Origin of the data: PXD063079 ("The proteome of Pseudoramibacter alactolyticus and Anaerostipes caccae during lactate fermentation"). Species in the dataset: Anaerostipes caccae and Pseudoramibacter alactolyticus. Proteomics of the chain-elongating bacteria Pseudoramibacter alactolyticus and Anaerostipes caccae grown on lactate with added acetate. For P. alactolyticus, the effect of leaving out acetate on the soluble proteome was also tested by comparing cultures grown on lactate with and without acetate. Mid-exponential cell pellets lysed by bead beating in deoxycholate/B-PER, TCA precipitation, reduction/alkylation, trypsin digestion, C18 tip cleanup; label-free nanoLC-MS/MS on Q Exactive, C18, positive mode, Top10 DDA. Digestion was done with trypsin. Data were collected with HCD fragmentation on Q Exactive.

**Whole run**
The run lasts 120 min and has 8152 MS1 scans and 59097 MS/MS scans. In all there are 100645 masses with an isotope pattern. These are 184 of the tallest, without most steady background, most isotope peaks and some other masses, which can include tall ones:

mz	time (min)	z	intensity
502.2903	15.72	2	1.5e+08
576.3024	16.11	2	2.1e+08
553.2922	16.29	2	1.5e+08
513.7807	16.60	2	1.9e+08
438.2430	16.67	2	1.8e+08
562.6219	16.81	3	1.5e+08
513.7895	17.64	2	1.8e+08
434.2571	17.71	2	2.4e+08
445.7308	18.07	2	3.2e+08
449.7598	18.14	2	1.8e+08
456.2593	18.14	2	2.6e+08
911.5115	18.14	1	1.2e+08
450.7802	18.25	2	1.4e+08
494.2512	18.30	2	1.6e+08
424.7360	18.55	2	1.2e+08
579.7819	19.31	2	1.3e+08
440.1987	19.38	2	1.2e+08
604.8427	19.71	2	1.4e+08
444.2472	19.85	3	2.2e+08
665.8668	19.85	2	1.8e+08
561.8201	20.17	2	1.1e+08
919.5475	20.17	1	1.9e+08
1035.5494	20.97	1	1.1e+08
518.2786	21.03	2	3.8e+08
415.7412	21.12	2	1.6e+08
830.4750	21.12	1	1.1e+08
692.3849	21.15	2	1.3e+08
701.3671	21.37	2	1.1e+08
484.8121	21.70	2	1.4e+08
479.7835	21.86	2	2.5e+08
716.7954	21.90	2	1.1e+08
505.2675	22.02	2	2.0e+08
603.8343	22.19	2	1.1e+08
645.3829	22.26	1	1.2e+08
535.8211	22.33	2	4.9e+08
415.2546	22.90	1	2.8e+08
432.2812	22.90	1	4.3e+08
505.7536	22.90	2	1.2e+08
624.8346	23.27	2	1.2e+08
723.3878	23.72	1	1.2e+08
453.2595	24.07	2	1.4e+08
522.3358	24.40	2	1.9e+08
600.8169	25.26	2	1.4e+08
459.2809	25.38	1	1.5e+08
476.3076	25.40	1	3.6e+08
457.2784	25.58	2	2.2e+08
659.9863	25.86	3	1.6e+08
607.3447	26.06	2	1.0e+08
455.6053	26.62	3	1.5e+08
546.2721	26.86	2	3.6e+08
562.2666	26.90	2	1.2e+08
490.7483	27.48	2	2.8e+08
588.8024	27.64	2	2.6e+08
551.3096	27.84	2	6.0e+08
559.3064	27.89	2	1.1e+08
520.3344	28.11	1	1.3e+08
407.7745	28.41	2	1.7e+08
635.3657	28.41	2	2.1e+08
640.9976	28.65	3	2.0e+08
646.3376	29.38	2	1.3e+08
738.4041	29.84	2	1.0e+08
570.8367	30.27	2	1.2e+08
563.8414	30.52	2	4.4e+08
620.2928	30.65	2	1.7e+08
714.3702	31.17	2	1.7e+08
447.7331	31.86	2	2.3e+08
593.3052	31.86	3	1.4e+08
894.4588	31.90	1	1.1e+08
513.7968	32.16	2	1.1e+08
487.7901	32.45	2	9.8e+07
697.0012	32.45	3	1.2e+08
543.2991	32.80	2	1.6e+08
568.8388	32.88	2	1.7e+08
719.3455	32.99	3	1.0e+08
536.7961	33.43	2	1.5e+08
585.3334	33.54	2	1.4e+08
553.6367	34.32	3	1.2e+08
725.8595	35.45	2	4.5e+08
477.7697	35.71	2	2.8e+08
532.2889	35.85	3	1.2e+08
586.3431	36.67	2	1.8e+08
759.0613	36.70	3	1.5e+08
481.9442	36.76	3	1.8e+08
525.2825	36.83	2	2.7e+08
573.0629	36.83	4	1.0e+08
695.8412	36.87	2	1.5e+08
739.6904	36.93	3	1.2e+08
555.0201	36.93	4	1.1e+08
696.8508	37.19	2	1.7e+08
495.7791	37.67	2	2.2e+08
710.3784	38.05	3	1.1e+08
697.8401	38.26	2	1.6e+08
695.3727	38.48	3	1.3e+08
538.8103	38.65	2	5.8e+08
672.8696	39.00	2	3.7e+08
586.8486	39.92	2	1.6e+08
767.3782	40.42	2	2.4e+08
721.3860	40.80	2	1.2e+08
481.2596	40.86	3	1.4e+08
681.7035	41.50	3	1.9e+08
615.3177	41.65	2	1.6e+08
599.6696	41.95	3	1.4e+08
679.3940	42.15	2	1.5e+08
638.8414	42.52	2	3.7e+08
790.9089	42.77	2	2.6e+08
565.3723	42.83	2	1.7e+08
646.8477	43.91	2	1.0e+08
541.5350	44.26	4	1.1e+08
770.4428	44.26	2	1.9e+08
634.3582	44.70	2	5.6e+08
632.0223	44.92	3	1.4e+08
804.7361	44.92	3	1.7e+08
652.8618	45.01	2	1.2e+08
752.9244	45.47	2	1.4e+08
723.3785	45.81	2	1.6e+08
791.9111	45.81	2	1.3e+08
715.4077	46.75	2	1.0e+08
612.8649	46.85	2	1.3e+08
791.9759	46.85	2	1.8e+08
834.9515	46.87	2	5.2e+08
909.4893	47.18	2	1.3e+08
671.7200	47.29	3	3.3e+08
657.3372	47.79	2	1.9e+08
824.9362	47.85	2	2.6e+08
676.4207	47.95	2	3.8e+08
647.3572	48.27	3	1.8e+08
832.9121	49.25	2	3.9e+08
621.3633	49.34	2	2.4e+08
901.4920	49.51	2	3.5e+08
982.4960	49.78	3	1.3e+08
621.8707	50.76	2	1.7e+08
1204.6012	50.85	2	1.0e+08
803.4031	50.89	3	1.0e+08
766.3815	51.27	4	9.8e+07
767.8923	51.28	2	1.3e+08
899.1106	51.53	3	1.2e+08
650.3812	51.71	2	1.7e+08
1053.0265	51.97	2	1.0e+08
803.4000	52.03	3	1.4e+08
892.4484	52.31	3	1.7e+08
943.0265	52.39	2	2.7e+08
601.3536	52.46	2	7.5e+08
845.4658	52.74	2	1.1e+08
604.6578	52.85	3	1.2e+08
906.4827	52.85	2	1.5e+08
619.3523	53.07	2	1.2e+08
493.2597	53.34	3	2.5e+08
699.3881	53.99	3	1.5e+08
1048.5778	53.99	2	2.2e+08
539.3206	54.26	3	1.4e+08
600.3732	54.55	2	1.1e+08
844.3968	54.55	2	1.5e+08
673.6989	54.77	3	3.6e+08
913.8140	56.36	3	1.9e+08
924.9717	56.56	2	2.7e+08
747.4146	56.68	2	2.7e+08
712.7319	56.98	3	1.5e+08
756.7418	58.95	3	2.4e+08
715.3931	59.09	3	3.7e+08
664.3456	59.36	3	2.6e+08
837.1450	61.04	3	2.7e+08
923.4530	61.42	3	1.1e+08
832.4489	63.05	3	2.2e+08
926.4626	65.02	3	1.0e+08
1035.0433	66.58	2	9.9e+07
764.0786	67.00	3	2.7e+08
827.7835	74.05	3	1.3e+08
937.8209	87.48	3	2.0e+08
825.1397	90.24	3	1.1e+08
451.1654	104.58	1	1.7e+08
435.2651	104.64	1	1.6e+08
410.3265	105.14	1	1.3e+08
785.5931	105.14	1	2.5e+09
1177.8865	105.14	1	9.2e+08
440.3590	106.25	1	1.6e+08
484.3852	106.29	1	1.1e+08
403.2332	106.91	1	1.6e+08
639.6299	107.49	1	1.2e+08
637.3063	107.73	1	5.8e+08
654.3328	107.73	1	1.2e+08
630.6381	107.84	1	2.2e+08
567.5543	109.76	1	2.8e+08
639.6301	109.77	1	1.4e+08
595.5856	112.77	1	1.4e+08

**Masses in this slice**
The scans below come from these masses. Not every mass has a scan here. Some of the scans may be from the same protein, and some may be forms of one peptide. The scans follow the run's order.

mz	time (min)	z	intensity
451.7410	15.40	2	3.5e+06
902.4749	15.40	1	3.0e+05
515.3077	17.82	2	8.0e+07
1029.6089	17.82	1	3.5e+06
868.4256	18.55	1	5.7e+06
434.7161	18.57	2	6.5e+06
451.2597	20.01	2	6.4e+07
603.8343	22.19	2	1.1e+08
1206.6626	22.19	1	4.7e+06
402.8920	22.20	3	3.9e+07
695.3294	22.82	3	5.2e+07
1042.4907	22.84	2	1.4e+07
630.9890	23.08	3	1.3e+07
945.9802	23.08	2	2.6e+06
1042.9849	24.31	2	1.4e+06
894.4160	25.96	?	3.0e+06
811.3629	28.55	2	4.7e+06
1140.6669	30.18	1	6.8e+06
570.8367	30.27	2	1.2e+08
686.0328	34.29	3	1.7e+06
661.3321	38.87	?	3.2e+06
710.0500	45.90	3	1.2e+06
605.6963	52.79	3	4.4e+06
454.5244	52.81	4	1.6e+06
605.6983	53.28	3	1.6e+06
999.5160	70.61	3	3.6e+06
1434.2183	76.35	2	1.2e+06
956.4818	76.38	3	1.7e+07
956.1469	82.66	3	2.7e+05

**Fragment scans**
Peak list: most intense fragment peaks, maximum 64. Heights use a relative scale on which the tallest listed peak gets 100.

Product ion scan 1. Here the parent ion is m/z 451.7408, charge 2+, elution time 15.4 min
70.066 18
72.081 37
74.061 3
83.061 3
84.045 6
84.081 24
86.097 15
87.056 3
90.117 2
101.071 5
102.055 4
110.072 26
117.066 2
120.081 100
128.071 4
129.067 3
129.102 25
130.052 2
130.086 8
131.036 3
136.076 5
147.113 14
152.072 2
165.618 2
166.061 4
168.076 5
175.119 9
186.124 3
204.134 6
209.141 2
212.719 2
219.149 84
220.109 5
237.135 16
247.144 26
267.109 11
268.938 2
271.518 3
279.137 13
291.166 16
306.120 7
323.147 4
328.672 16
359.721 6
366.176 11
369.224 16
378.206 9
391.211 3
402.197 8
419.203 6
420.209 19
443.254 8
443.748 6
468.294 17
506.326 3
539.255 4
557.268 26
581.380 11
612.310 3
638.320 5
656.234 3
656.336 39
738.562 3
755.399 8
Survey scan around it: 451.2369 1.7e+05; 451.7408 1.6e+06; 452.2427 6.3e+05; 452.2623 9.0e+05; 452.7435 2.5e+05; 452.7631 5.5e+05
Suggested sequence: FVVHESGK
Certainty: 99%
Source protein: Uncharacterized protein (ANACAC_01344, B0MCQ2, Anaerostipes caccae)
Fragment ions: immonium V at 72.08; immonium E-H2O at 84.05; immonium K-NH3 at 84.08; immonium E at 102.06; immonium H at 110.07; immonium F at 120.08; y(1)-H2O at 129.10; y(1)-NH3 at 130.09; y(1) at 147.11; y(2)-H2O at 186.12; y(2) at 204.13; int(VH-CO) at 209.14; a(2) at 219.15; int(VH) at 237.14; b(2) at 247.14; int(HE) at 267.11; y(5)++ at 279.14; y(3) at 291.17; y(6)++ at 328.67; int(VHE) at 366.18; y(7)++ at 378.21; y(4)-H2O at 402.20; y(4) at 420.21; y(5)-H2O at 539.26; y(5) at 557.27; b(5) at 612.31; y(6)-H2O at 638.32; y(6) at 656.34; y(7) at 755.40
Looks chimeric with: QGHIVPPR, 2+, precursor 452.26. Ions: y(1) at 175.12; b(3) at 323.15; y(3) at 369.22; y(4) at 468.29; y(5) at 581.38

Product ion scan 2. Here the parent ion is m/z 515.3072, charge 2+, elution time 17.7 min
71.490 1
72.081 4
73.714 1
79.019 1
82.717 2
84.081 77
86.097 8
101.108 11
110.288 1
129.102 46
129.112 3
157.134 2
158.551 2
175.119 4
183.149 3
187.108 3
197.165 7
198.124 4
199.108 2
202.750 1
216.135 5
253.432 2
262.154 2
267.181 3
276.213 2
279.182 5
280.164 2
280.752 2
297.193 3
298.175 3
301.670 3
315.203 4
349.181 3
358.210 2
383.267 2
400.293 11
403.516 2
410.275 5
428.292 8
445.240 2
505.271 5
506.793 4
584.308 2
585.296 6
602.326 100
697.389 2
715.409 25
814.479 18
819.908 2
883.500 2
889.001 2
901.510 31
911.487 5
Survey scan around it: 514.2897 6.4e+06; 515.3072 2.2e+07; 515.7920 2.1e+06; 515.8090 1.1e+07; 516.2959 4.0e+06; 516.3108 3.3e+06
Suggested sequence: KSVLPGVSSR
Certainty: 99%
Source protein: Uncharacterized protein (ANACAC_01344, B0MCQ2, Anaerostipes caccae)
Fragment ions: immonium V at 72.08; immonium K-NH3 at 84.08; immonium L/I at 86.10; a(1) at 101.11; immonium R at 129.11; y(1) at 175.12; int(SV) at 187.11; b(2)-H2O at 198.12; b(2)-NH3 at 199.11; b(2) at 216.14; y(2) at 262.15; b(3)-H2O at 297.19; b(3)-NH3 at 298.18; y(6)++ at 301.67; b(3) at 315.20; y(3) at 349.18; y(7)++ at 358.21; a(4) at 400.29; b(4)-H2O at 410.28; b(4) at 428.29; y(5) at 505.27; prec-NH3++ at 506.79; y(6)-H2O at 584.31; y(6)-NH3 at 585.30; y(6) at 602.33; y(7) at 715.41; y(8) at 814.48; y(9)-H2O at 883.50; y(9) at 901.51

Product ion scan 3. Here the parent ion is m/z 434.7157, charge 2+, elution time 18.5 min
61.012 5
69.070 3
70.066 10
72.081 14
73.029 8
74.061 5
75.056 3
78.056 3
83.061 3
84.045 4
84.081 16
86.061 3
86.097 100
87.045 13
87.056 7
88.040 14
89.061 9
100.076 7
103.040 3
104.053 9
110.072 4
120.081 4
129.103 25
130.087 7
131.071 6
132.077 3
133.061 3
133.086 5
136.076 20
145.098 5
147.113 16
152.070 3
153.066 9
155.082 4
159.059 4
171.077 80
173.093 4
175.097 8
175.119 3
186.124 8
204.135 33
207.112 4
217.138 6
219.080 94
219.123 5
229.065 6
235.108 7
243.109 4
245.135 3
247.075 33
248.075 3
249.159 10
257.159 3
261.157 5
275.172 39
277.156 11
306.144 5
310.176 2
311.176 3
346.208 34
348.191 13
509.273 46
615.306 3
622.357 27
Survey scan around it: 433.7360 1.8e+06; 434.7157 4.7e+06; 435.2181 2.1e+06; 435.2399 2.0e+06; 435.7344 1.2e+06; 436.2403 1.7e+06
Suggested sequence: DMIYAAGK
Certainty: 99%
Source protein: Uncharacterized protein (ANACAC_01344, B0MCQ2, Anaerostipes caccae)
Fragment ions: immonium K-NH3 at 84.08; immonium L/I at 86.10; a(1) at 88.04; immonium M at 104.05; y(1)-H2O at 129.10; y(1)-NH3 at 130.09; immonium Y at 136.08; y(1) at 147.11; y(2)-H2O at 186.12; y(2) at 204.14; int(YA-CO) at 207.11; a(2) at 219.08; b(2)-H2O at 229.07; int(YA) at 235.11; b(2) at 247.08; int(IY-CO) at 249.16; y(3)-H2O at 257.16; y(3) at 275.17; int(IY) at 277.16; int(YAA) at 306.14; y(4) at 346.21; int(IYA) at 348.19; y(5) at 509.27; y(6) at 622.36

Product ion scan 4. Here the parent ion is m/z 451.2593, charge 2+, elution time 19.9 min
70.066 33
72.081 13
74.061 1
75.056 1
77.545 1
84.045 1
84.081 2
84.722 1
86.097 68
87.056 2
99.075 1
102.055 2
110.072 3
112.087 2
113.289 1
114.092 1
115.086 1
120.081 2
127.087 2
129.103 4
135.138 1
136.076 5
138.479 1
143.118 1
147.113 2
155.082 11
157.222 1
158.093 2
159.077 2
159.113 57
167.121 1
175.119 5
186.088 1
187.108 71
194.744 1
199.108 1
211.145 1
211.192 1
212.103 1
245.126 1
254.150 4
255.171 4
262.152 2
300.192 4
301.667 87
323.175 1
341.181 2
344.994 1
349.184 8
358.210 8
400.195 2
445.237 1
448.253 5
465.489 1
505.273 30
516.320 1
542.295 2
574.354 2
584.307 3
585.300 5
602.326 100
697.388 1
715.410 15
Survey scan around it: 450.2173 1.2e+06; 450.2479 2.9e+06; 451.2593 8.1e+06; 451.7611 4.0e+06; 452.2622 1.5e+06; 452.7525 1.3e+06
Against scan 2, the neutral mass is about 128.10 Da lighter. Shared peaks include that scan's y(1), y(2), y(3), y(5), y(6), y(6)++, y(7) and y(7)++. Moved by the same mass: scan 2's b(3) to 187.11 (b(2) here), b(4) to 300.19 (b(3) here).
Suggested sequence: SVLPGVSSR
Certainty: 99%
Source protein: Uncharacterized protein (ANACAC_01344, B0MCQ2, Anaerostipes caccae)
Fragment ions: immonium P at 70.07; immonium V at 72.08; immonium L/I at 86.10; immonium R-NH3 at 112.09; int(PG-CO) at 127.09; int(PG) at 155.08; y(1)-NH3 at 158.09; a(2) at 159.11; y(1) at 175.12; b(2) at 187.11; int(LP) at 211.15; y(2)-NH3 at 245.13; int(PGV) at 254.15; y(2) at 262.15; b(3) at 300.19; y(6)++ at 301.67; int(PGVS) at 341.18; y(3) at 349.18; y(7)++ at 358.21; y(4) at 448.25; y(5) at 505.27; y(6)-NH3 at 585.30; y(6) at 602.33; y(7) at 715.41

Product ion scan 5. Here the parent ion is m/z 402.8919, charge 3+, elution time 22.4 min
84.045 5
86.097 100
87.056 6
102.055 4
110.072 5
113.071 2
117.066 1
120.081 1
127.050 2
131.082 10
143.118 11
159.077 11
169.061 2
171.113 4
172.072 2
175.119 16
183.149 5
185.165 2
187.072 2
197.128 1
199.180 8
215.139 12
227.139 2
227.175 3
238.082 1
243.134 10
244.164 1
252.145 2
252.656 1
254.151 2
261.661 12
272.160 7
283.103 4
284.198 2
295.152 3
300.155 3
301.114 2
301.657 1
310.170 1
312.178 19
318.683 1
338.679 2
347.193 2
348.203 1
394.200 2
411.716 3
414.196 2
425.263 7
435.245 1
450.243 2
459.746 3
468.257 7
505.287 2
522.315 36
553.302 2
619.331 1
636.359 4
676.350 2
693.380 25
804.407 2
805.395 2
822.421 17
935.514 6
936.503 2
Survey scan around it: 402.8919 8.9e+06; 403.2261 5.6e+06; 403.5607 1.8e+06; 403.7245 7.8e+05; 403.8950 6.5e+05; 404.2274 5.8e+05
Suggested sequence: TGILEGNPIHR
Certainty: 99%
Source protein: Uncharacterized protein (ANACAC_01344, B0MCQ2, Anaerostipes caccae)
Fragment ions: immonium E-H2O at 84.05; immonium L/I at 86.10; immonium N at 87.06; immonium E at 102.06; immonium H at 110.07; a(2) at 131.08; int(GI-CO) at 143.12; b(2) at 159.08; int(EG-H2O) at 169.06; int(GI) at 171.11; int(GN) at 172.07; y(1) at 175.12; int(EG) at 187.07; int(IL-CO) at 199.18; int(LE-CO) at 215.14; int(IL) at 227.18; int(LE) at 243.13; a(3) at 244.16; b(3)-H2O at 254.15; y(4)++ at 261.66; b(3) at 272.16; int(EGN-H2O) at 283.10; int(GIL) at 284.20; y(2)-NH3 at 295.15; int(LEG) at 300.16; int(EGN) at 301.11; y(5)-NH3++ at 310.17; y(2) at 312.18; y(5)++ at 318.68; y(6)-NH3++ at 338.68; y(6)++ at 347.19; int(PIH) at 348.20; y(7)++ at 411.72; int(LEGN) at 414.20; y(3) at 425.26; y(8)-NH3++ at 459.75; y(8)++ at 468.26; y(4)-NH3 at 505.29; y(4) at 522.32; y(5)-NH3 at 619.33; y(5) at 636.36; y(6)-NH3 at 676.35; y(6) at 693.38; y(7)-H2O at 804.41; y(7)-NH3 at 805.40; y(7) at 822.42; y(8) at 935.51

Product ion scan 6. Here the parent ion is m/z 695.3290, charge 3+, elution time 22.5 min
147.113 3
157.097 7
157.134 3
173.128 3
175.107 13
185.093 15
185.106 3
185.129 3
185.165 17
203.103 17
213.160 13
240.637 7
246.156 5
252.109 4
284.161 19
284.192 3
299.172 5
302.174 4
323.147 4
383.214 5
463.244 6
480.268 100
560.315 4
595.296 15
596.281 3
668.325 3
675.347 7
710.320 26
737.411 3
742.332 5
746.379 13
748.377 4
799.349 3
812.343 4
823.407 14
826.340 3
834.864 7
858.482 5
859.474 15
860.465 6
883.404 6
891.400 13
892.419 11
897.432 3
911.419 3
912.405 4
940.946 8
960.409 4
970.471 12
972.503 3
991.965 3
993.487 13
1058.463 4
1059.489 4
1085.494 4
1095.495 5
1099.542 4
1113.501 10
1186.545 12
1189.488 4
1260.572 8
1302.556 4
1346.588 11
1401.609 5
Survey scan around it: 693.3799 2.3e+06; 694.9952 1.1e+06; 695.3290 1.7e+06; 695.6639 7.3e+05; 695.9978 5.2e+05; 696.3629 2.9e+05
Suggested sequence: TTVLANHC(cam)SEFIDDPHAR picked at isotope +1
Certainty: 99%
Source protein: Uncharacterized protein (ANACAC_01344, B0MCQ2, Anaerostipes caccae)
Fragment ions: int(LA-CO) at 157.13; a(2) at 175.11; b(2)-H2O at 185.09; int(LA) at 185.13; int(VL-CO) at 185.17; b(2) at 203.10; int(VL) at 213.16; y(4)++ at 240.64; y(2) at 246.16; int(NH) at 252.11; b(3)-H2O at 284.16; int(LAN) at 299.17; b(3) at 302.17; int(ANH) at 323.15; y(3) at 383.21; y(4)-NH3 at 463.24; y(4) at 480.27; y(5) at 595.30; y(6) at 710.32; y(12)++ at 742.33; y(13)++ at 799.35; y(7) at 823.41; y(14)-NH3++ at 826.34; y(14)++ at 834.86; y(15)++ at 891.40; b(8) at 897.43; y(16)++ at 940.95; y(8) at 970.47; b(10)-H2O at 1095.50; b(10) at 1113.50; y(10) at 1186.55; b(11) at 1260.57; y(11) at 1346.59

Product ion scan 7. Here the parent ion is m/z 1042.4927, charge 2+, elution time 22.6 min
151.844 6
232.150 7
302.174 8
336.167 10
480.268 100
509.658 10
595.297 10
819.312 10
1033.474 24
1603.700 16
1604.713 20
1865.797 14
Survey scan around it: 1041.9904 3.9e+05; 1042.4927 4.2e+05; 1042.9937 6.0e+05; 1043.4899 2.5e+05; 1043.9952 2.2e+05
Suggested sequence: TTVLANHC(cam)SEFIDDPHAR picked at isotope +1
Certainty: 60%
Source protein: Uncharacterized protein (ANACAC_01344, B0MCQ2, Anaerostipes caccae), if the peptide is right
Fragment ions: b(3) at 302.17; y(4) at 480.27; y(5) at 595.30; prec-NH3++ at 1033.47; b(14) at 1603.70; b(14) 13C at 1604.71

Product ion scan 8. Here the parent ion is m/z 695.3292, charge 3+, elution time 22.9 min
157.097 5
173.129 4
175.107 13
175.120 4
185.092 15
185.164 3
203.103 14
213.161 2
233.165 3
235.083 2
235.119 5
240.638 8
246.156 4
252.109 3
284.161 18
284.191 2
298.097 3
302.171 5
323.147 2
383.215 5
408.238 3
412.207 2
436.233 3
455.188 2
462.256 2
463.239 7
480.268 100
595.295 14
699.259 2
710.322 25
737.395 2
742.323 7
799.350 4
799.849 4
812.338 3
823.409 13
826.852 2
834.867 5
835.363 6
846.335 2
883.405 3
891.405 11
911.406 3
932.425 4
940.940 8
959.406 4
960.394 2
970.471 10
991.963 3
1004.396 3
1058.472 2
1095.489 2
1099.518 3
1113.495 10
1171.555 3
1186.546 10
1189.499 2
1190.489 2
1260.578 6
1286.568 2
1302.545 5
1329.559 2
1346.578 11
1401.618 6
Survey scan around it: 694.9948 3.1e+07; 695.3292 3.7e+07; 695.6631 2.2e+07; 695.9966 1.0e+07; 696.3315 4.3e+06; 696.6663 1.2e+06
Suggested sequence: TTVLANHC(cam)SEFIDDPHAR picked at isotope +1
Certainty: 99%
Source protein: Uncharacterized protein (ANACAC_01344, B0MCQ2, Anaerostipes caccae)
Fragment ions: a(2) at 175.11; y(1) at 175.12; b(2)-H2O at 185.09; int(VL-CO) at 185.16; b(2) at 203.10; int(VL) at 213.16; int(PH) at 235.12; y(4)++ at 240.64; y(2) at 246.16; int(NH) at 252.11; b(3)-H2O at 284.16; int(HC(cam)) at 298.10; b(3) at 302.17; int(ANH) at 323.15; y(3) at 383.22; y(7)++ at 412.21; int(LANH) at 436.23; y(4)-H2O at 462.26; y(4)-NH3 at 463.24; y(4) at 480.27; y(5) at 595.30; y(6) at 710.32; b(7) at 737.40; y(12)++ at 742.32; y(13)++ at 799.35; y(13)++ 13C at 799.85; y(7) at 823.41; y(14)++ at 834.87; y(14)++ 13C at 835.36; y(15)++ at 891.41; y(16)-NH3++ at 932.43; y(16)++ at 940.94; y(8) at 970.47; b(10)-H2O at 1095.49; y(9) at 1099.52; b(10) at 1113.50; y(10) at 1186.55; b(11) at 1260.58; y(11)-NH3 at 1329.56; y(11) at 1346.58

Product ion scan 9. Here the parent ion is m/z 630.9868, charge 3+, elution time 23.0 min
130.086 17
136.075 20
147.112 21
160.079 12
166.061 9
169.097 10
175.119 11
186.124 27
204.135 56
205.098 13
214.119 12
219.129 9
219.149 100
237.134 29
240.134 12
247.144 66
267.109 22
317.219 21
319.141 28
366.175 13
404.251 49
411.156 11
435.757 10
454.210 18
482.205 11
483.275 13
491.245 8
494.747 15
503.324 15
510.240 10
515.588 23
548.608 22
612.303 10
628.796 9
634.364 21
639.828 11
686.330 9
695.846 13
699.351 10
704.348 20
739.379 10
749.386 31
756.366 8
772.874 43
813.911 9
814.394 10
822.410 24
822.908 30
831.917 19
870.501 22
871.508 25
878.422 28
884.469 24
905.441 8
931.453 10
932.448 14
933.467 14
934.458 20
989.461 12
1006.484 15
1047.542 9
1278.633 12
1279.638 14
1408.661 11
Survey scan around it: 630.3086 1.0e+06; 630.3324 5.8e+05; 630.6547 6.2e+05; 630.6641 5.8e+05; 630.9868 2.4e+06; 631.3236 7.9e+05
Suggested sequence: FVVHESGKQEDMVSLGK picked at isotope +1
Certainty: 99%
Source protein: Uncharacterized protein (ANACAC_01344, B0MCQ2, Anaerostipes caccae)
Fragment ions: y(1)-NH3 at 130.09; y(1) at 147.11; y(2)-H2O at 186.12; y(2) at 204.14; a(2) at 219.15; int(VH) at 237.13; b(2) at 247.14; int(HE) at 267.11; y(3) at 317.22; int(VHE) at 366.18; y(4) at 404.25; b(4) at 483.28; y(9)-H2O++ at 494.75; y(5) at 503.32; y(14)+++ at 515.59; y(15)+++ at 548.61; b(5) at 612.30; b(11)++ at 628.80; y(6) at 634.36; y(12)++ at 639.83; b(6) at 699.35; y(13)++ at 704.35; y(7) at 749.39; b(7) at 756.37; y(14)++ at 772.87; y(15)++ at 822.41; y(15)++ 13C at 822.91; y(8) at 878.42; b(8) at 884.47; y(9)-NH3 at 989.46; y(9) at 1006.48; y(12) at 1278.63; y(12) 13C at 1279.64

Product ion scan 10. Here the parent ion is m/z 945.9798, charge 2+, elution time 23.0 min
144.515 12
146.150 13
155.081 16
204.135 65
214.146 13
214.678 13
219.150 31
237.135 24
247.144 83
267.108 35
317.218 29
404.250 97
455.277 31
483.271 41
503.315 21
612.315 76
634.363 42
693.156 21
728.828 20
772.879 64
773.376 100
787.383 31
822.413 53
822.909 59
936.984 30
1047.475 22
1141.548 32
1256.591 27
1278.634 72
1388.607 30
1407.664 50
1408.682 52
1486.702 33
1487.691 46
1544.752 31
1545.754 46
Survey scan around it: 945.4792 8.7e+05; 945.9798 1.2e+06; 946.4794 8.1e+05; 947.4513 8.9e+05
Suggested sequence: FVVHESGKQEDMVSLGK picked at isotope +1
Certainty: 99%
Source protein: Uncharacterized protein (ANACAC_01344, B0MCQ2, Anaerostipes caccae)
Fragment ions: y(2) at 204.14; a(2) at 219.15; int(VH) at 237.14; b(2) at 247.14; int(HE) at 267.11; y(3) at 317.22; y(4) at 404.25; a(4) at 455.28; b(4) at 483.27; y(5) at 503.32; b(5) at 612.32; y(6) at 634.36; y(14)++ at 772.88; y(14)++ 13C at 773.38; b(14)++ at 787.38; y(15)++ at 822.41; y(15)++ 13C at 822.91; b(10) at 1141.55; b(11) at 1256.59; y(12) at 1278.63; y(13) at 1407.66; b(13) at 1486.70; y(14) at 1544.75; y(14) 13C at 1545.75

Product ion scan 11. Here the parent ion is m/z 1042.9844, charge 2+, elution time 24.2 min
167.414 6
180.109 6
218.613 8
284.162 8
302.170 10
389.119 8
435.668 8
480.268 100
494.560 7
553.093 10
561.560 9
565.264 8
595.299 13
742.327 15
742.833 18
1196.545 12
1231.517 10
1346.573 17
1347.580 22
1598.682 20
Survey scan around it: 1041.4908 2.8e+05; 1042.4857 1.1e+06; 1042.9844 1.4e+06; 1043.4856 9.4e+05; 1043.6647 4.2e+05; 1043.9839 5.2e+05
Suggested sequence: TTVLAN(deam)HC(cam)SEFIDDPHAR picked at isotope +1
Certainty: 85%
Source protein: Uncharacterized protein (ANACAC_01344, B0MCQ2, Anaerostipes caccae)
Fragment ions: b(3)-H2O at 284.16; b(3) at 302.17; y(4) at 480.27; y(5) at 595.30; y(12)++ at 742.33; y(12)++ 13C at 742.83; y(11) at 1346.57; y(11) 13C at 1347.58; y(13) at 1598.68

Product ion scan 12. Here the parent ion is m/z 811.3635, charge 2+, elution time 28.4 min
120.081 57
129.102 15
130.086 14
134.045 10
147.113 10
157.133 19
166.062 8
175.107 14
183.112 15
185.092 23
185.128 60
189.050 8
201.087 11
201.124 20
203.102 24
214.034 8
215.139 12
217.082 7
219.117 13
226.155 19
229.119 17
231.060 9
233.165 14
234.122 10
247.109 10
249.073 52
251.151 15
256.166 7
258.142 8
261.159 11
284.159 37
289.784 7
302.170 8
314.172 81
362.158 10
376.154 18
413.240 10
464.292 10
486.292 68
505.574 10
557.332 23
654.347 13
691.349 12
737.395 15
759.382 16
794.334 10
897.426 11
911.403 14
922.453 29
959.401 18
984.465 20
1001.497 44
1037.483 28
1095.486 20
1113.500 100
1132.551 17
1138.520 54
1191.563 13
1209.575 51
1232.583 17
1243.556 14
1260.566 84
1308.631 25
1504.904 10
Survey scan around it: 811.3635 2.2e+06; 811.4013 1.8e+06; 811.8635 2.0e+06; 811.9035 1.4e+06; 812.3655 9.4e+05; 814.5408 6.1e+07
Suggested sequence: TTVLANHC(cam)SEFIDD
Certainty: 99%
Source protein: Uncharacterized protein (ANACAC_01344, B0MCQ2, Anaerostipes caccae)
Fragment ions: immonium F at 120.08; y(1) at 134.05; int(LA-CO) at 157.13; a(2) at 175.11; int(TV-H2O) at 183.11; b(2)-H2O at 185.09; int(LA) at 185.13; int(TV) at 201.12; b(2) at 203.10; int(SE) at 217.08; int(ID) at 229.12; y(2)-H2O at 231.06; int(FI-CO) at 233.17; y(2) at 249.07; int(FI) at 261.16; b(3)-H2O at 284.16; b(3) at 302.17; y(3) at 362.16; b(5) at 486.29; b(7) at 737.40; b(8) at 897.43; b(9) at 984.47; b(10)-H2O at 1095.49; b(10) at 1113.50; b(11)-NH3 at 1243.56; b(11) at 1260.57

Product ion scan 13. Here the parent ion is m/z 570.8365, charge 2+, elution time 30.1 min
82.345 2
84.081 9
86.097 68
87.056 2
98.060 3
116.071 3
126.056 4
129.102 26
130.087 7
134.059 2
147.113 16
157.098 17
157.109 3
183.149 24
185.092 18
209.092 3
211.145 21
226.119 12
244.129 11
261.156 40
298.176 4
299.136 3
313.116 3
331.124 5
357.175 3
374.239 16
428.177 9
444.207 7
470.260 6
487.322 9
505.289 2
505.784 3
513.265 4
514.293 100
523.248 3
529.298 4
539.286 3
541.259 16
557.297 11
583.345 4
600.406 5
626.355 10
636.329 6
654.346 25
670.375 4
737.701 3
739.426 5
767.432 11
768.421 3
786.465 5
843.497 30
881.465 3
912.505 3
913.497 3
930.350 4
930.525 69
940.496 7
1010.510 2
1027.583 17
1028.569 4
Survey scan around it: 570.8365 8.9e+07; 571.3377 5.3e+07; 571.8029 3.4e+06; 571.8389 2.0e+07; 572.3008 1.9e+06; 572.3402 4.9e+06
Suggested sequence: LPSGGELLINK
Certainty: 99%
Source protein: Uncharacterized protein (ANACAC_01344, B0MCQ2, Anaerostipes caccae)
Fragment ions: immonium K-NH3 at 84.08; immonium L/I at 86.10; immonium N at 87.06; y(1)-H2O at 129.10; y(1)-NH3 at 130.09; y(1) at 147.11; int(PS-CO) at 157.10; a(2) at 183.15; int(PS) at 185.09; b(2) at 211.15; y(2)-NH3 at 244.13; y(2) at 261.16; b(3) at 298.18; int(PSGG) at 299.14; int(SGGE) at 331.12; int(GGEL) at 357.18; y(3) at 374.24; int(PSGGE) at 428.18; y(4) at 487.32; y(10)-H2O++ at 505.29; y(10)-NH3++ at 505.78; a(6) at 513.27; y(10)++ at 514.29; b(6)-H2O at 523.25; b(6) at 541.26; y(5) at 600.41; a(7) at 626.36; b(7)-H2O at 636.33; b(7) at 654.35; b(8) at 767.43; y(7) at 786.47; y(8) at 843.50; y(9)-H2O at 912.51; y(9)-NH3 at 913.50; y(9) at 930.53; y(10) at 1027.58

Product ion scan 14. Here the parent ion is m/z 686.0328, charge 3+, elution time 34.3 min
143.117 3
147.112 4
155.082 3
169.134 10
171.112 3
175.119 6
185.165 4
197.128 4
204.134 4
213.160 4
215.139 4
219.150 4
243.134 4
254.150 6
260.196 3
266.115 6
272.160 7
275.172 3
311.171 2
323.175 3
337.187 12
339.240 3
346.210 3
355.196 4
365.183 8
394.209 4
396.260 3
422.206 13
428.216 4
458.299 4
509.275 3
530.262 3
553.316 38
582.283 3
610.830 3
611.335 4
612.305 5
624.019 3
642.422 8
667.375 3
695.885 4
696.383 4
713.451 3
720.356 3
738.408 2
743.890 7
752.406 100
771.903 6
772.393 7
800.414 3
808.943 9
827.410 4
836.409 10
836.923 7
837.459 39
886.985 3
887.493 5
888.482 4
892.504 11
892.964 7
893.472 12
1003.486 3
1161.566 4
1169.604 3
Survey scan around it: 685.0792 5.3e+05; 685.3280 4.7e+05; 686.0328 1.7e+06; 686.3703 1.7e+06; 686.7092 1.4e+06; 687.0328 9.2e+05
Compared with scan 5, this peptide measures about 849.42 Da heavier. Shared peaks include that scan's b(3). Shifted by that mass, divided by the ion's charge: scan 5's y(6)++ to 771.90 (y(14)++ here), y(7)++ to 836.41 (y(15)++ here), y(8)++ to 892.96 (y(16)++ here).
Suggested sequence: TGILEGNPIHRDMIYAAGK
Certainty: 90%
Source protein: Uncharacterized protein (ANACAC_01344, B0MCQ2, Anaerostipes caccae)
Fragment ions: y(1) at 147.11; y(2) at 204.13; b(3)-H2O at 254.15; b(3) at 272.16; y(3) at 275.17; y(4) at 346.21; y(5) at 509.28; y(14)++ at 771.90; y(15)-H2O++ at 827.41; y(15)++ at 836.41; y(16)++ at 892.96; y(16)++ 13C at 893.47; y(10) at 1161.57

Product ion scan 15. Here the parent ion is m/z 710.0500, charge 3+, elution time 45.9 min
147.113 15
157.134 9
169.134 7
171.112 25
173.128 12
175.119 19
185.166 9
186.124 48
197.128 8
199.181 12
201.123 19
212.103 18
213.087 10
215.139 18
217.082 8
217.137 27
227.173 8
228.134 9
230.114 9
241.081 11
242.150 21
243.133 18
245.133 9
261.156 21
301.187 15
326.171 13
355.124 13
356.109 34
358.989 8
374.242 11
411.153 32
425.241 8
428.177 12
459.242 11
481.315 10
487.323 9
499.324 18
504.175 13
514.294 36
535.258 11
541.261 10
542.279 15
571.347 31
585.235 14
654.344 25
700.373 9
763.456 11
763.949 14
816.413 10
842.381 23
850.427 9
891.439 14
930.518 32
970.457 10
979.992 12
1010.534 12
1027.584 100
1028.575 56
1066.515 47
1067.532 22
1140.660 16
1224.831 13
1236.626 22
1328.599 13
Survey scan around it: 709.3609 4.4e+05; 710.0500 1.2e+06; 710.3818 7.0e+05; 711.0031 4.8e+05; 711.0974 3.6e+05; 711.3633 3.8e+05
Compared with scan 13, this peptide measures about 987.47 Da heavier. Shared peaks include scan 13's y(1), y(2), y(3), y(4), y(9), y(10) and y(10)++.
Suggested sequence: QEDMVSLGKLPSGGELLINK
Certainty: 90%
Source protein: Uncharacterized protein (ANACAC_01344, B0MCQ2, Anaerostipes caccae)
Fragment ions: y(1) at 147.11; a(2) at 230.11; b(2)-NH3 at 241.08; y(2) at 261.16; b(3)-H2O at 355.12; b(3)-NH3 at 356.11; y(3) at 374.24; int(PSGGE) at 428.18; y(4) at 487.32; b(4) at 504.18; y(10)++ at 514.29; int(PSGGEL) at 541.26; b(10)-H2O++ at 542.28; b(5)-H2O at 585.24; y(15)++ at 763.46; b(8)-H2O at 842.38; y(9) at 930.52; b(9)-H2O at 970.46; y(10) at 1027.58; y(11) at 1140.66

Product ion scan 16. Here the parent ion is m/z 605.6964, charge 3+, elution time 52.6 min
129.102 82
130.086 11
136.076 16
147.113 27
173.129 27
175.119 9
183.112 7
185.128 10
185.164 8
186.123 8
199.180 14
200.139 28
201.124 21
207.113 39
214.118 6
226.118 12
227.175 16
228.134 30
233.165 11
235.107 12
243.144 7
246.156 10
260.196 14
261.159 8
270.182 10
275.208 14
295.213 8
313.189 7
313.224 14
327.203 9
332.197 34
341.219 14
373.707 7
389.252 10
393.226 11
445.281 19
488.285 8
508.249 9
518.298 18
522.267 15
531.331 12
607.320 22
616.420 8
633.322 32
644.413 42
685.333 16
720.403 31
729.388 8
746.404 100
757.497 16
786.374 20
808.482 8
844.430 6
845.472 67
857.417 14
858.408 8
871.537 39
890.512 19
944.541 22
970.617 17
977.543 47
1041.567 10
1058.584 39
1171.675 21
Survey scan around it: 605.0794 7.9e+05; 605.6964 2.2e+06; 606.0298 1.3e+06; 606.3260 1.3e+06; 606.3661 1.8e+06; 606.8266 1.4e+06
Suggested sequence: AKLAFIINVVLDENKK
Certainty: 99%
Source protein: Uncharacterized protein (ANACAC_01344, B0MCQ2, Anaerostipes caccae)
Fragment ions: y(1)-H2O at 129.10; y(1)-NH3 at 130.09; y(1) at 147.11; b(2)-NH3 at 183.11; int(LA) at 185.13; int(NV-CO) at 186.12; int(II-CO) at 199.18; b(2) at 200.14; int(NV) at 214.12; int(II) at 227.18; int(IN) at 228.13; int(FI-CO) at 233.17; int(NK) at 243.14; int(FI) at 261.16; y(2) at 275.21; b(3)-H2O at 295.21; int(NVV) at 313.19; b(3) at 313.22; int(INV) at 327.20; int(LAF) at 332.20; int(IIN) at 341.22; y(6)++ at 373.71; y(3) at 389.25; int(LAFI) at 445.28; int(FIIN) at 488.29; y(4) at 518.30; b(5) at 531.33; a(6) at 616.42; y(5) at 633.32; b(6) at 644.41; y(6) at 746.40; b(7) at 757.50; y(14)++ at 808.48; y(7) at 845.47; b(8) at 871.54; y(8) at 944.54; b(9) at 970.62; y(9)-NH3 at 1041.57; y(9) at 1058.58; y(10) at 1171.68

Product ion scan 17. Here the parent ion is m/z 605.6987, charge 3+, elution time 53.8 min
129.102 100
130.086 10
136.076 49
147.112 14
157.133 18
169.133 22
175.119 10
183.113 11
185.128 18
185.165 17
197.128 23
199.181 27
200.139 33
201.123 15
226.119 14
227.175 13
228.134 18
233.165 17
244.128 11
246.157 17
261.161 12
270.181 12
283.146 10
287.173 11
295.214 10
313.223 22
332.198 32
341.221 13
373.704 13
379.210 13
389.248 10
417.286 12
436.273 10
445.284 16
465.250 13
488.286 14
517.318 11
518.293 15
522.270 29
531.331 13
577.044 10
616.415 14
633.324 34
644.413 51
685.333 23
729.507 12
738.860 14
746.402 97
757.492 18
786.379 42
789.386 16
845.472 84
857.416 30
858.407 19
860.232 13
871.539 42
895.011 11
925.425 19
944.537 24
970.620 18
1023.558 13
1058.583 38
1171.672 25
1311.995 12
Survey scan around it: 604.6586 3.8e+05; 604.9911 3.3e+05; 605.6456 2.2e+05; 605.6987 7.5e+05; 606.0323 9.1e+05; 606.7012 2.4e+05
The same precursor as scan 16. Recurring here: that scan's y(4), y(5), y(6), y(6)++, y(7), y(8), y(9) and y(10).
Suggested sequence: AKLAFIINVVLDENKK
Certainty: 98%
Source protein: Uncharacterized protein (ANACAC_01344, B0MCQ2, Anaerostipes caccae)
Fragment ions: y(1)-H2O at 129.10; y(1)-NH3 at 130.09; y(1) at 147.11; int(LA-CO) at 157.13; b(2)-NH3 at 183.11; int(LA) at 185.13; int(II-CO) at 199.18; b(2) at 200.14; int(II) at 227.18; int(IN) at 228.13; int(FI-CO) at 233.17; int(FI) at 261.16; b(3)-H2O at 295.21; b(3) at 313.22; int(LAF) at 332.20; int(IIN) at 341.22; y(6)++ at 373.70; y(3) at 389.25; b(8)++ at 436.27; int(FIIN) at 488.29; y(4) at 518.29; b(5) at 531.33; a(6) at 616.42; y(5) at 633.32; b(6) at 644.41; y(6) at 746.40; b(7) at 757.49; y(7) at 845.47; b(8) at 871.54; y(8) at 944.54; b(9) at 970.62; y(9) at 1058.58; y(10) at 1171.67

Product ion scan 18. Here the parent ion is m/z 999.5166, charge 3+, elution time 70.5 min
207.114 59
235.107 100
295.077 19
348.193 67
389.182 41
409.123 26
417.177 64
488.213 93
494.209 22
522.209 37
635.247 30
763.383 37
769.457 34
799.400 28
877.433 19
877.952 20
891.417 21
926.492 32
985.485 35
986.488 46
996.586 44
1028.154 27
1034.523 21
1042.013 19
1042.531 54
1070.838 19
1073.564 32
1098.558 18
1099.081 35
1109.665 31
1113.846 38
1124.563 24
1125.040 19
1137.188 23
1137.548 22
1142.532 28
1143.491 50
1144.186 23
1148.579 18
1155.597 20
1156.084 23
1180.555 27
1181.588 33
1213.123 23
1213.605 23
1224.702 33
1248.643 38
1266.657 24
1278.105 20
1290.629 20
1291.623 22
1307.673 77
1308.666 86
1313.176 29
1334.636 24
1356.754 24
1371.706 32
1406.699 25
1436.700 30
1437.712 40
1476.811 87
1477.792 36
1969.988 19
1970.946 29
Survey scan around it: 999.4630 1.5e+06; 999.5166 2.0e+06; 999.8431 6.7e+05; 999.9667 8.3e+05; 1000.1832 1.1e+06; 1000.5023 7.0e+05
Suggested sequence: IAWEADLLISEGFIEPHFFAGFSGGRK picked at isotope +2
Certainty: 90%
Source protein: Uncharacterized protein (ANACAC_01344, B0MCQ2, Anaerostipes caccae)
Fragment ions: b(7) at 799.40; y(16)++ at 877.43; y(9) at 926.49; y(18)++ at 985.49; y(19)++ at 1042.01; y(10) at 1073.56; y(20)++ at 1098.56; y(12)-NH3 at 1290.63; y(12)-NH3 13C at 1291.62; y(12) at 1307.67; y(12) 13C at 1308.67; y(13) at 1436.70; y(13) 13C at 1437.71; y(18) at 1969.99

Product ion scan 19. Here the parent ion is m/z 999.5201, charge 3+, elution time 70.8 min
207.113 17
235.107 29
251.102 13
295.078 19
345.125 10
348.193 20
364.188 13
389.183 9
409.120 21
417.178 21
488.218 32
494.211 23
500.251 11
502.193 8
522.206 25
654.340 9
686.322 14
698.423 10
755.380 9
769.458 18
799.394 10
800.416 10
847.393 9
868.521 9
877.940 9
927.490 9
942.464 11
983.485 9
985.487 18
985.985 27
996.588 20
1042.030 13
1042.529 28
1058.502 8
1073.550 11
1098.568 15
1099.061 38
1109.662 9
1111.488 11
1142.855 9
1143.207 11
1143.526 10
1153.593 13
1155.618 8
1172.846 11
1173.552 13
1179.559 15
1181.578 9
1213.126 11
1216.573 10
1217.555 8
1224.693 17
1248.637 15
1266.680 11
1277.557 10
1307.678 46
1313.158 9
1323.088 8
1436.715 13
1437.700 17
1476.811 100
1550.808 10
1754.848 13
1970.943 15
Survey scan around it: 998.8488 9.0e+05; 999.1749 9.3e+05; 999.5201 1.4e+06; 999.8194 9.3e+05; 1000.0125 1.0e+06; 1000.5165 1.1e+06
Suggested sequence: IAWEADLLISEGFIEPHFFAGFSGGRK picked at isotope +2
Certainty: 90%
Source protein: Uncharacterized protein (ANACAC_01344, B0MCQ2, Anaerostipes caccae)
Fragment ions: b(4) at 500.25; y(12)++ at 654.34; b(6) at 686.32; b(7) at 799.39; y(18)++ at 985.49; y(18)++ 13C at 985.99; y(19)++ at 1042.03; y(19)++ 13C at 1042.53; y(10) at 1073.55; y(20)++ at 1098.57; y(20)++ 13C at 1099.06; y(12) at 1307.68; y(13) at 1436.72

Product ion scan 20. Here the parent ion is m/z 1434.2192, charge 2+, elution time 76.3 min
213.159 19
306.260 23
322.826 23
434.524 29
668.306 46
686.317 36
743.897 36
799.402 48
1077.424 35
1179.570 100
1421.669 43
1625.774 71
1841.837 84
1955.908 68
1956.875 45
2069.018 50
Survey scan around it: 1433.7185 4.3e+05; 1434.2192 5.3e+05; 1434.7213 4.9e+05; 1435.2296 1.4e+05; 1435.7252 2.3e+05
Suggested sequence: IAWEADLLISEGFIEPHFFAGFSGGR picked at isotope +1
Certainty: 90%
Source protein: Uncharacterized protein (ANACAC_01344, B0MCQ2, Anaerostipes caccae)
Fragment ions: b(6)-H2O at 668.31; b(6) at 686.32; b(7) at 799.40; y(11) at 1179.57; y(13) at 1421.67; y(15) at 1625.77; y(17) at 1841.84; b(18) at 2069.02

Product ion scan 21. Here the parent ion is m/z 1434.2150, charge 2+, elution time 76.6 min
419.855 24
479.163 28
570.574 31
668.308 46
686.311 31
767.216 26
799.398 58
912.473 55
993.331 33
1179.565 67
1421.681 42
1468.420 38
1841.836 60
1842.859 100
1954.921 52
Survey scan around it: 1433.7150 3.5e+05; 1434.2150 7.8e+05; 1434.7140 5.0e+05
Suggested sequence: IAWEADLLISEGFIEPHFFAGFSGGR picked at isotope +1
Certainty: 60%
Source protein: Uncharacterized protein (ANACAC_01344, B0MCQ2, Anaerostipes caccae), if the peptide is right
Fragment ions: b(6)-H2O at 668.31; b(6) at 686.31; b(7) at 799.40; b(8) at 912.47; y(11) at 1179.57; y(13) at 1421.68; y(17) at 1841.84; y(18) at 1954.92

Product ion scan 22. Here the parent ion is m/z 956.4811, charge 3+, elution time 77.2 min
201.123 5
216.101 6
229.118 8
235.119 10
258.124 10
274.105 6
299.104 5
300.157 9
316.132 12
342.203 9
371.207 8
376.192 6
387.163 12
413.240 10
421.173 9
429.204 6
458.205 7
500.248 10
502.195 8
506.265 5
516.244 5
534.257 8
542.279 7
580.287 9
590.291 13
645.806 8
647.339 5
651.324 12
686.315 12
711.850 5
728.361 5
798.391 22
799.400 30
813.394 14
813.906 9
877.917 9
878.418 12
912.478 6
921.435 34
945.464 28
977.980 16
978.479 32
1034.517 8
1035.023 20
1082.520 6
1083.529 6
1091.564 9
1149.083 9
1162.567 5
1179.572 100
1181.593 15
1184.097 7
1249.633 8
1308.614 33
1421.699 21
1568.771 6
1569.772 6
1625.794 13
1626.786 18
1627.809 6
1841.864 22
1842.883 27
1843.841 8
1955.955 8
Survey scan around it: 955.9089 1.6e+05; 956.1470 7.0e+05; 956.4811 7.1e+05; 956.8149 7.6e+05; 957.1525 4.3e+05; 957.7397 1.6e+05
Suggested sequence: IAWEADLLISEGFIEPHFFAGFSGGR picked at isotope +1
Certainty: 99%
Source protein: Uncharacterized protein (ANACAC_01344, B0MCQ2, Anaerostipes caccae)
Fragment ions: int(IS) at 201.12; int(DL) at 229.12; int(PH) at 235.12; int(AW) at 258.12; int(SEG) at 274.11; int(ADL) at 300.16; int(WE) at 316.13; int(DLL) at 342.20; b(3) at 371.21; y(4) at 376.19; int(ADLL) at 413.24; int(SEGF) at 421.17; int(AWEA) at 458.21; b(4) at 500.25; int(WEAD) at 502.20; y(6) at 580.29; y(11)++ at 590.29; y(12)-H2O++ at 645.81; y(7) at 651.32; b(6) at 686.32; y(8) at 798.39; b(7) at 799.40; y(15)++ at 813.39; y(16)++ at 877.92; y(16)++ 13C at 878.42; b(8) at 912.48; y(17)++ at 921.44; y(9) at 945.46; y(18)++ at 977.98; y(18)++ 13C at 978.48; y(19)++ at 1034.52; b(18)++ at 1035.02; y(10) at 1082.52; y(10) 13C at 1083.53; y(11) at 1179.57; y(22)++ at 1184.10; y(12) at 1308.61; y(13) at 1421.70; y(14) at 1568.77; y(14) 13C at 1569.77; y(15) at 1625.79; y(15) 13C at 1626.79; y(17) at 1841.86; y(17) 13C at 1842.88

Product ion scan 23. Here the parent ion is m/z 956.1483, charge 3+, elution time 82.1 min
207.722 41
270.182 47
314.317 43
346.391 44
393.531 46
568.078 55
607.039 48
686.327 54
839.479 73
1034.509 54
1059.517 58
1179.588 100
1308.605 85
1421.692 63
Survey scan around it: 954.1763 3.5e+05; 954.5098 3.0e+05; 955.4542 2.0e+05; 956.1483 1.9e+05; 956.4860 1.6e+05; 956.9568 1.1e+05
Suggested sequence: IAWEADLLISEGFIEPHFFAGFSGGR
Certainty: 60%
Source protein: Uncharacterized protein (ANACAC_01344, B0MCQ2, Anaerostipes caccae), if the peptide is right
Fragment ions: b(6) at 686.33; y(19)++ at 1034.51; y(11) at 1179.59; y(12) at 1308.61; y(13) at 1421.69

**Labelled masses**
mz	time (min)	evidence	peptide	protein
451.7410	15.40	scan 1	FVVHESGK	Uncharacterized protein (B0MCQ2)
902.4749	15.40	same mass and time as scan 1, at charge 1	FVVHESGK	Uncharacterized protein (B0MCQ2)
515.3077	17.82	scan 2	KSVLPGVSSR	Uncharacterized protein (B0MCQ2)
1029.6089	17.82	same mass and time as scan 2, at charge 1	KSVLPGVSSR	Uncharacterized protein (B0MCQ2)
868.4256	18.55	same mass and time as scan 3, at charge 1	DMIYAAGK	Uncharacterized protein (B0MCQ2)
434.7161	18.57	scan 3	DMIYAAGK	Uncharacterized protein (B0MCQ2)
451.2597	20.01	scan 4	SVLPGVSSR	Uncharacterized protein (B0MCQ2)
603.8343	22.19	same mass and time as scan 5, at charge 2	TGILEGNPIHR	Uncharacterized protein (B0MCQ2)
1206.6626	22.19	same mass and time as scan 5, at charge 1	TGILEGNPIHR	Uncharacterized protein (B0MCQ2)
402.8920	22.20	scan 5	TGILEGNPIHR	Uncharacterized protein (B0MCQ2)
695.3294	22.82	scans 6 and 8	TTVLANHC(cam)SEFIDDPHAR picked at isotope +1	Uncharacterized protein (B0MCQ2)
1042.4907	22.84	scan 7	TTVLANHC(cam)SEFIDDPHAR picked at isotope +1 (uncertain)	Uncharacterized protein (B0MCQ2), if the peptide is right
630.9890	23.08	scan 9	FVVHESGKQEDMVSLGK picked at isotope +1	Uncharacterized protein (B0MCQ2)
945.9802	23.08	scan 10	FVVHESGKQEDMVSLGK picked at isotope +1	Uncharacterized protein (B0MCQ2)
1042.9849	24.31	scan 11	TTVLAN(deam)HC(cam)SEFIDDPHAR picked at isotope +1	Uncharacterized protein (B0MCQ2)
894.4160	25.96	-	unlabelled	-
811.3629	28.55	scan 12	TTVLANHC(cam)SEFIDD	Uncharacterized protein (B0MCQ2)
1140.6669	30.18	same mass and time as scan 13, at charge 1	LPSGGELLINK	Uncharacterized protein (B0MCQ2)
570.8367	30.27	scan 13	LPSGGELLINK	Uncharacterized protein (B0MCQ2)
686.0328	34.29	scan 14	TGILEGNPIHRDMIYAAGK	Uncharacterized protein (B0MCQ2)
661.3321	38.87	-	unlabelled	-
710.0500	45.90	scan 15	QEDMVSLGKLPSGGELLINK	Uncharacterized protein (B0MCQ2)
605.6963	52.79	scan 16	AKLAFIINVVLDENKK	Uncharacterized protein (B0MCQ2)
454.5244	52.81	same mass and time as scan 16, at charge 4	AKLAFIINVVLDENKK	Uncharacterized protein (B0MCQ2)
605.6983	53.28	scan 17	AKLAFIINVVLDENKK	Uncharacterized protein (B0MCQ2)
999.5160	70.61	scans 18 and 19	IAWEADLLISEGFIEPHFFAGFSGGRK picked at isotope +2	Uncharacterized protein (B0MCQ2)
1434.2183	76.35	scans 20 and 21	IAWEADLLISEGFIEPHFFAGFSGGR picked at isotope +1	Uncharacterized protein (B0MCQ2)
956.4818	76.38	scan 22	IAWEADLLISEGFIEPHFFAGFSGGR picked at isotope +1	Uncharacterized protein (B0MCQ2)
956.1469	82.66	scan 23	IAWEADLLISEGFIEPHFFAGFSGGR (uncertain)	Uncharacterized protein (B0MCQ2), if the peptide is right

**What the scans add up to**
- Scans 1, 2, 3, 4, 5, 6, 8, 9, 10, 11, 12, 13, 14, 15, 16, 17, 18, 19, 20 and 22: 14 peptides of Uncharacterized protein (ANACAC_01344, B0MCQ2, Anaerostipes caccae). These scans cover residues 132-248 of its 429 residues. Scans 7, 21 and 23 may belong here too.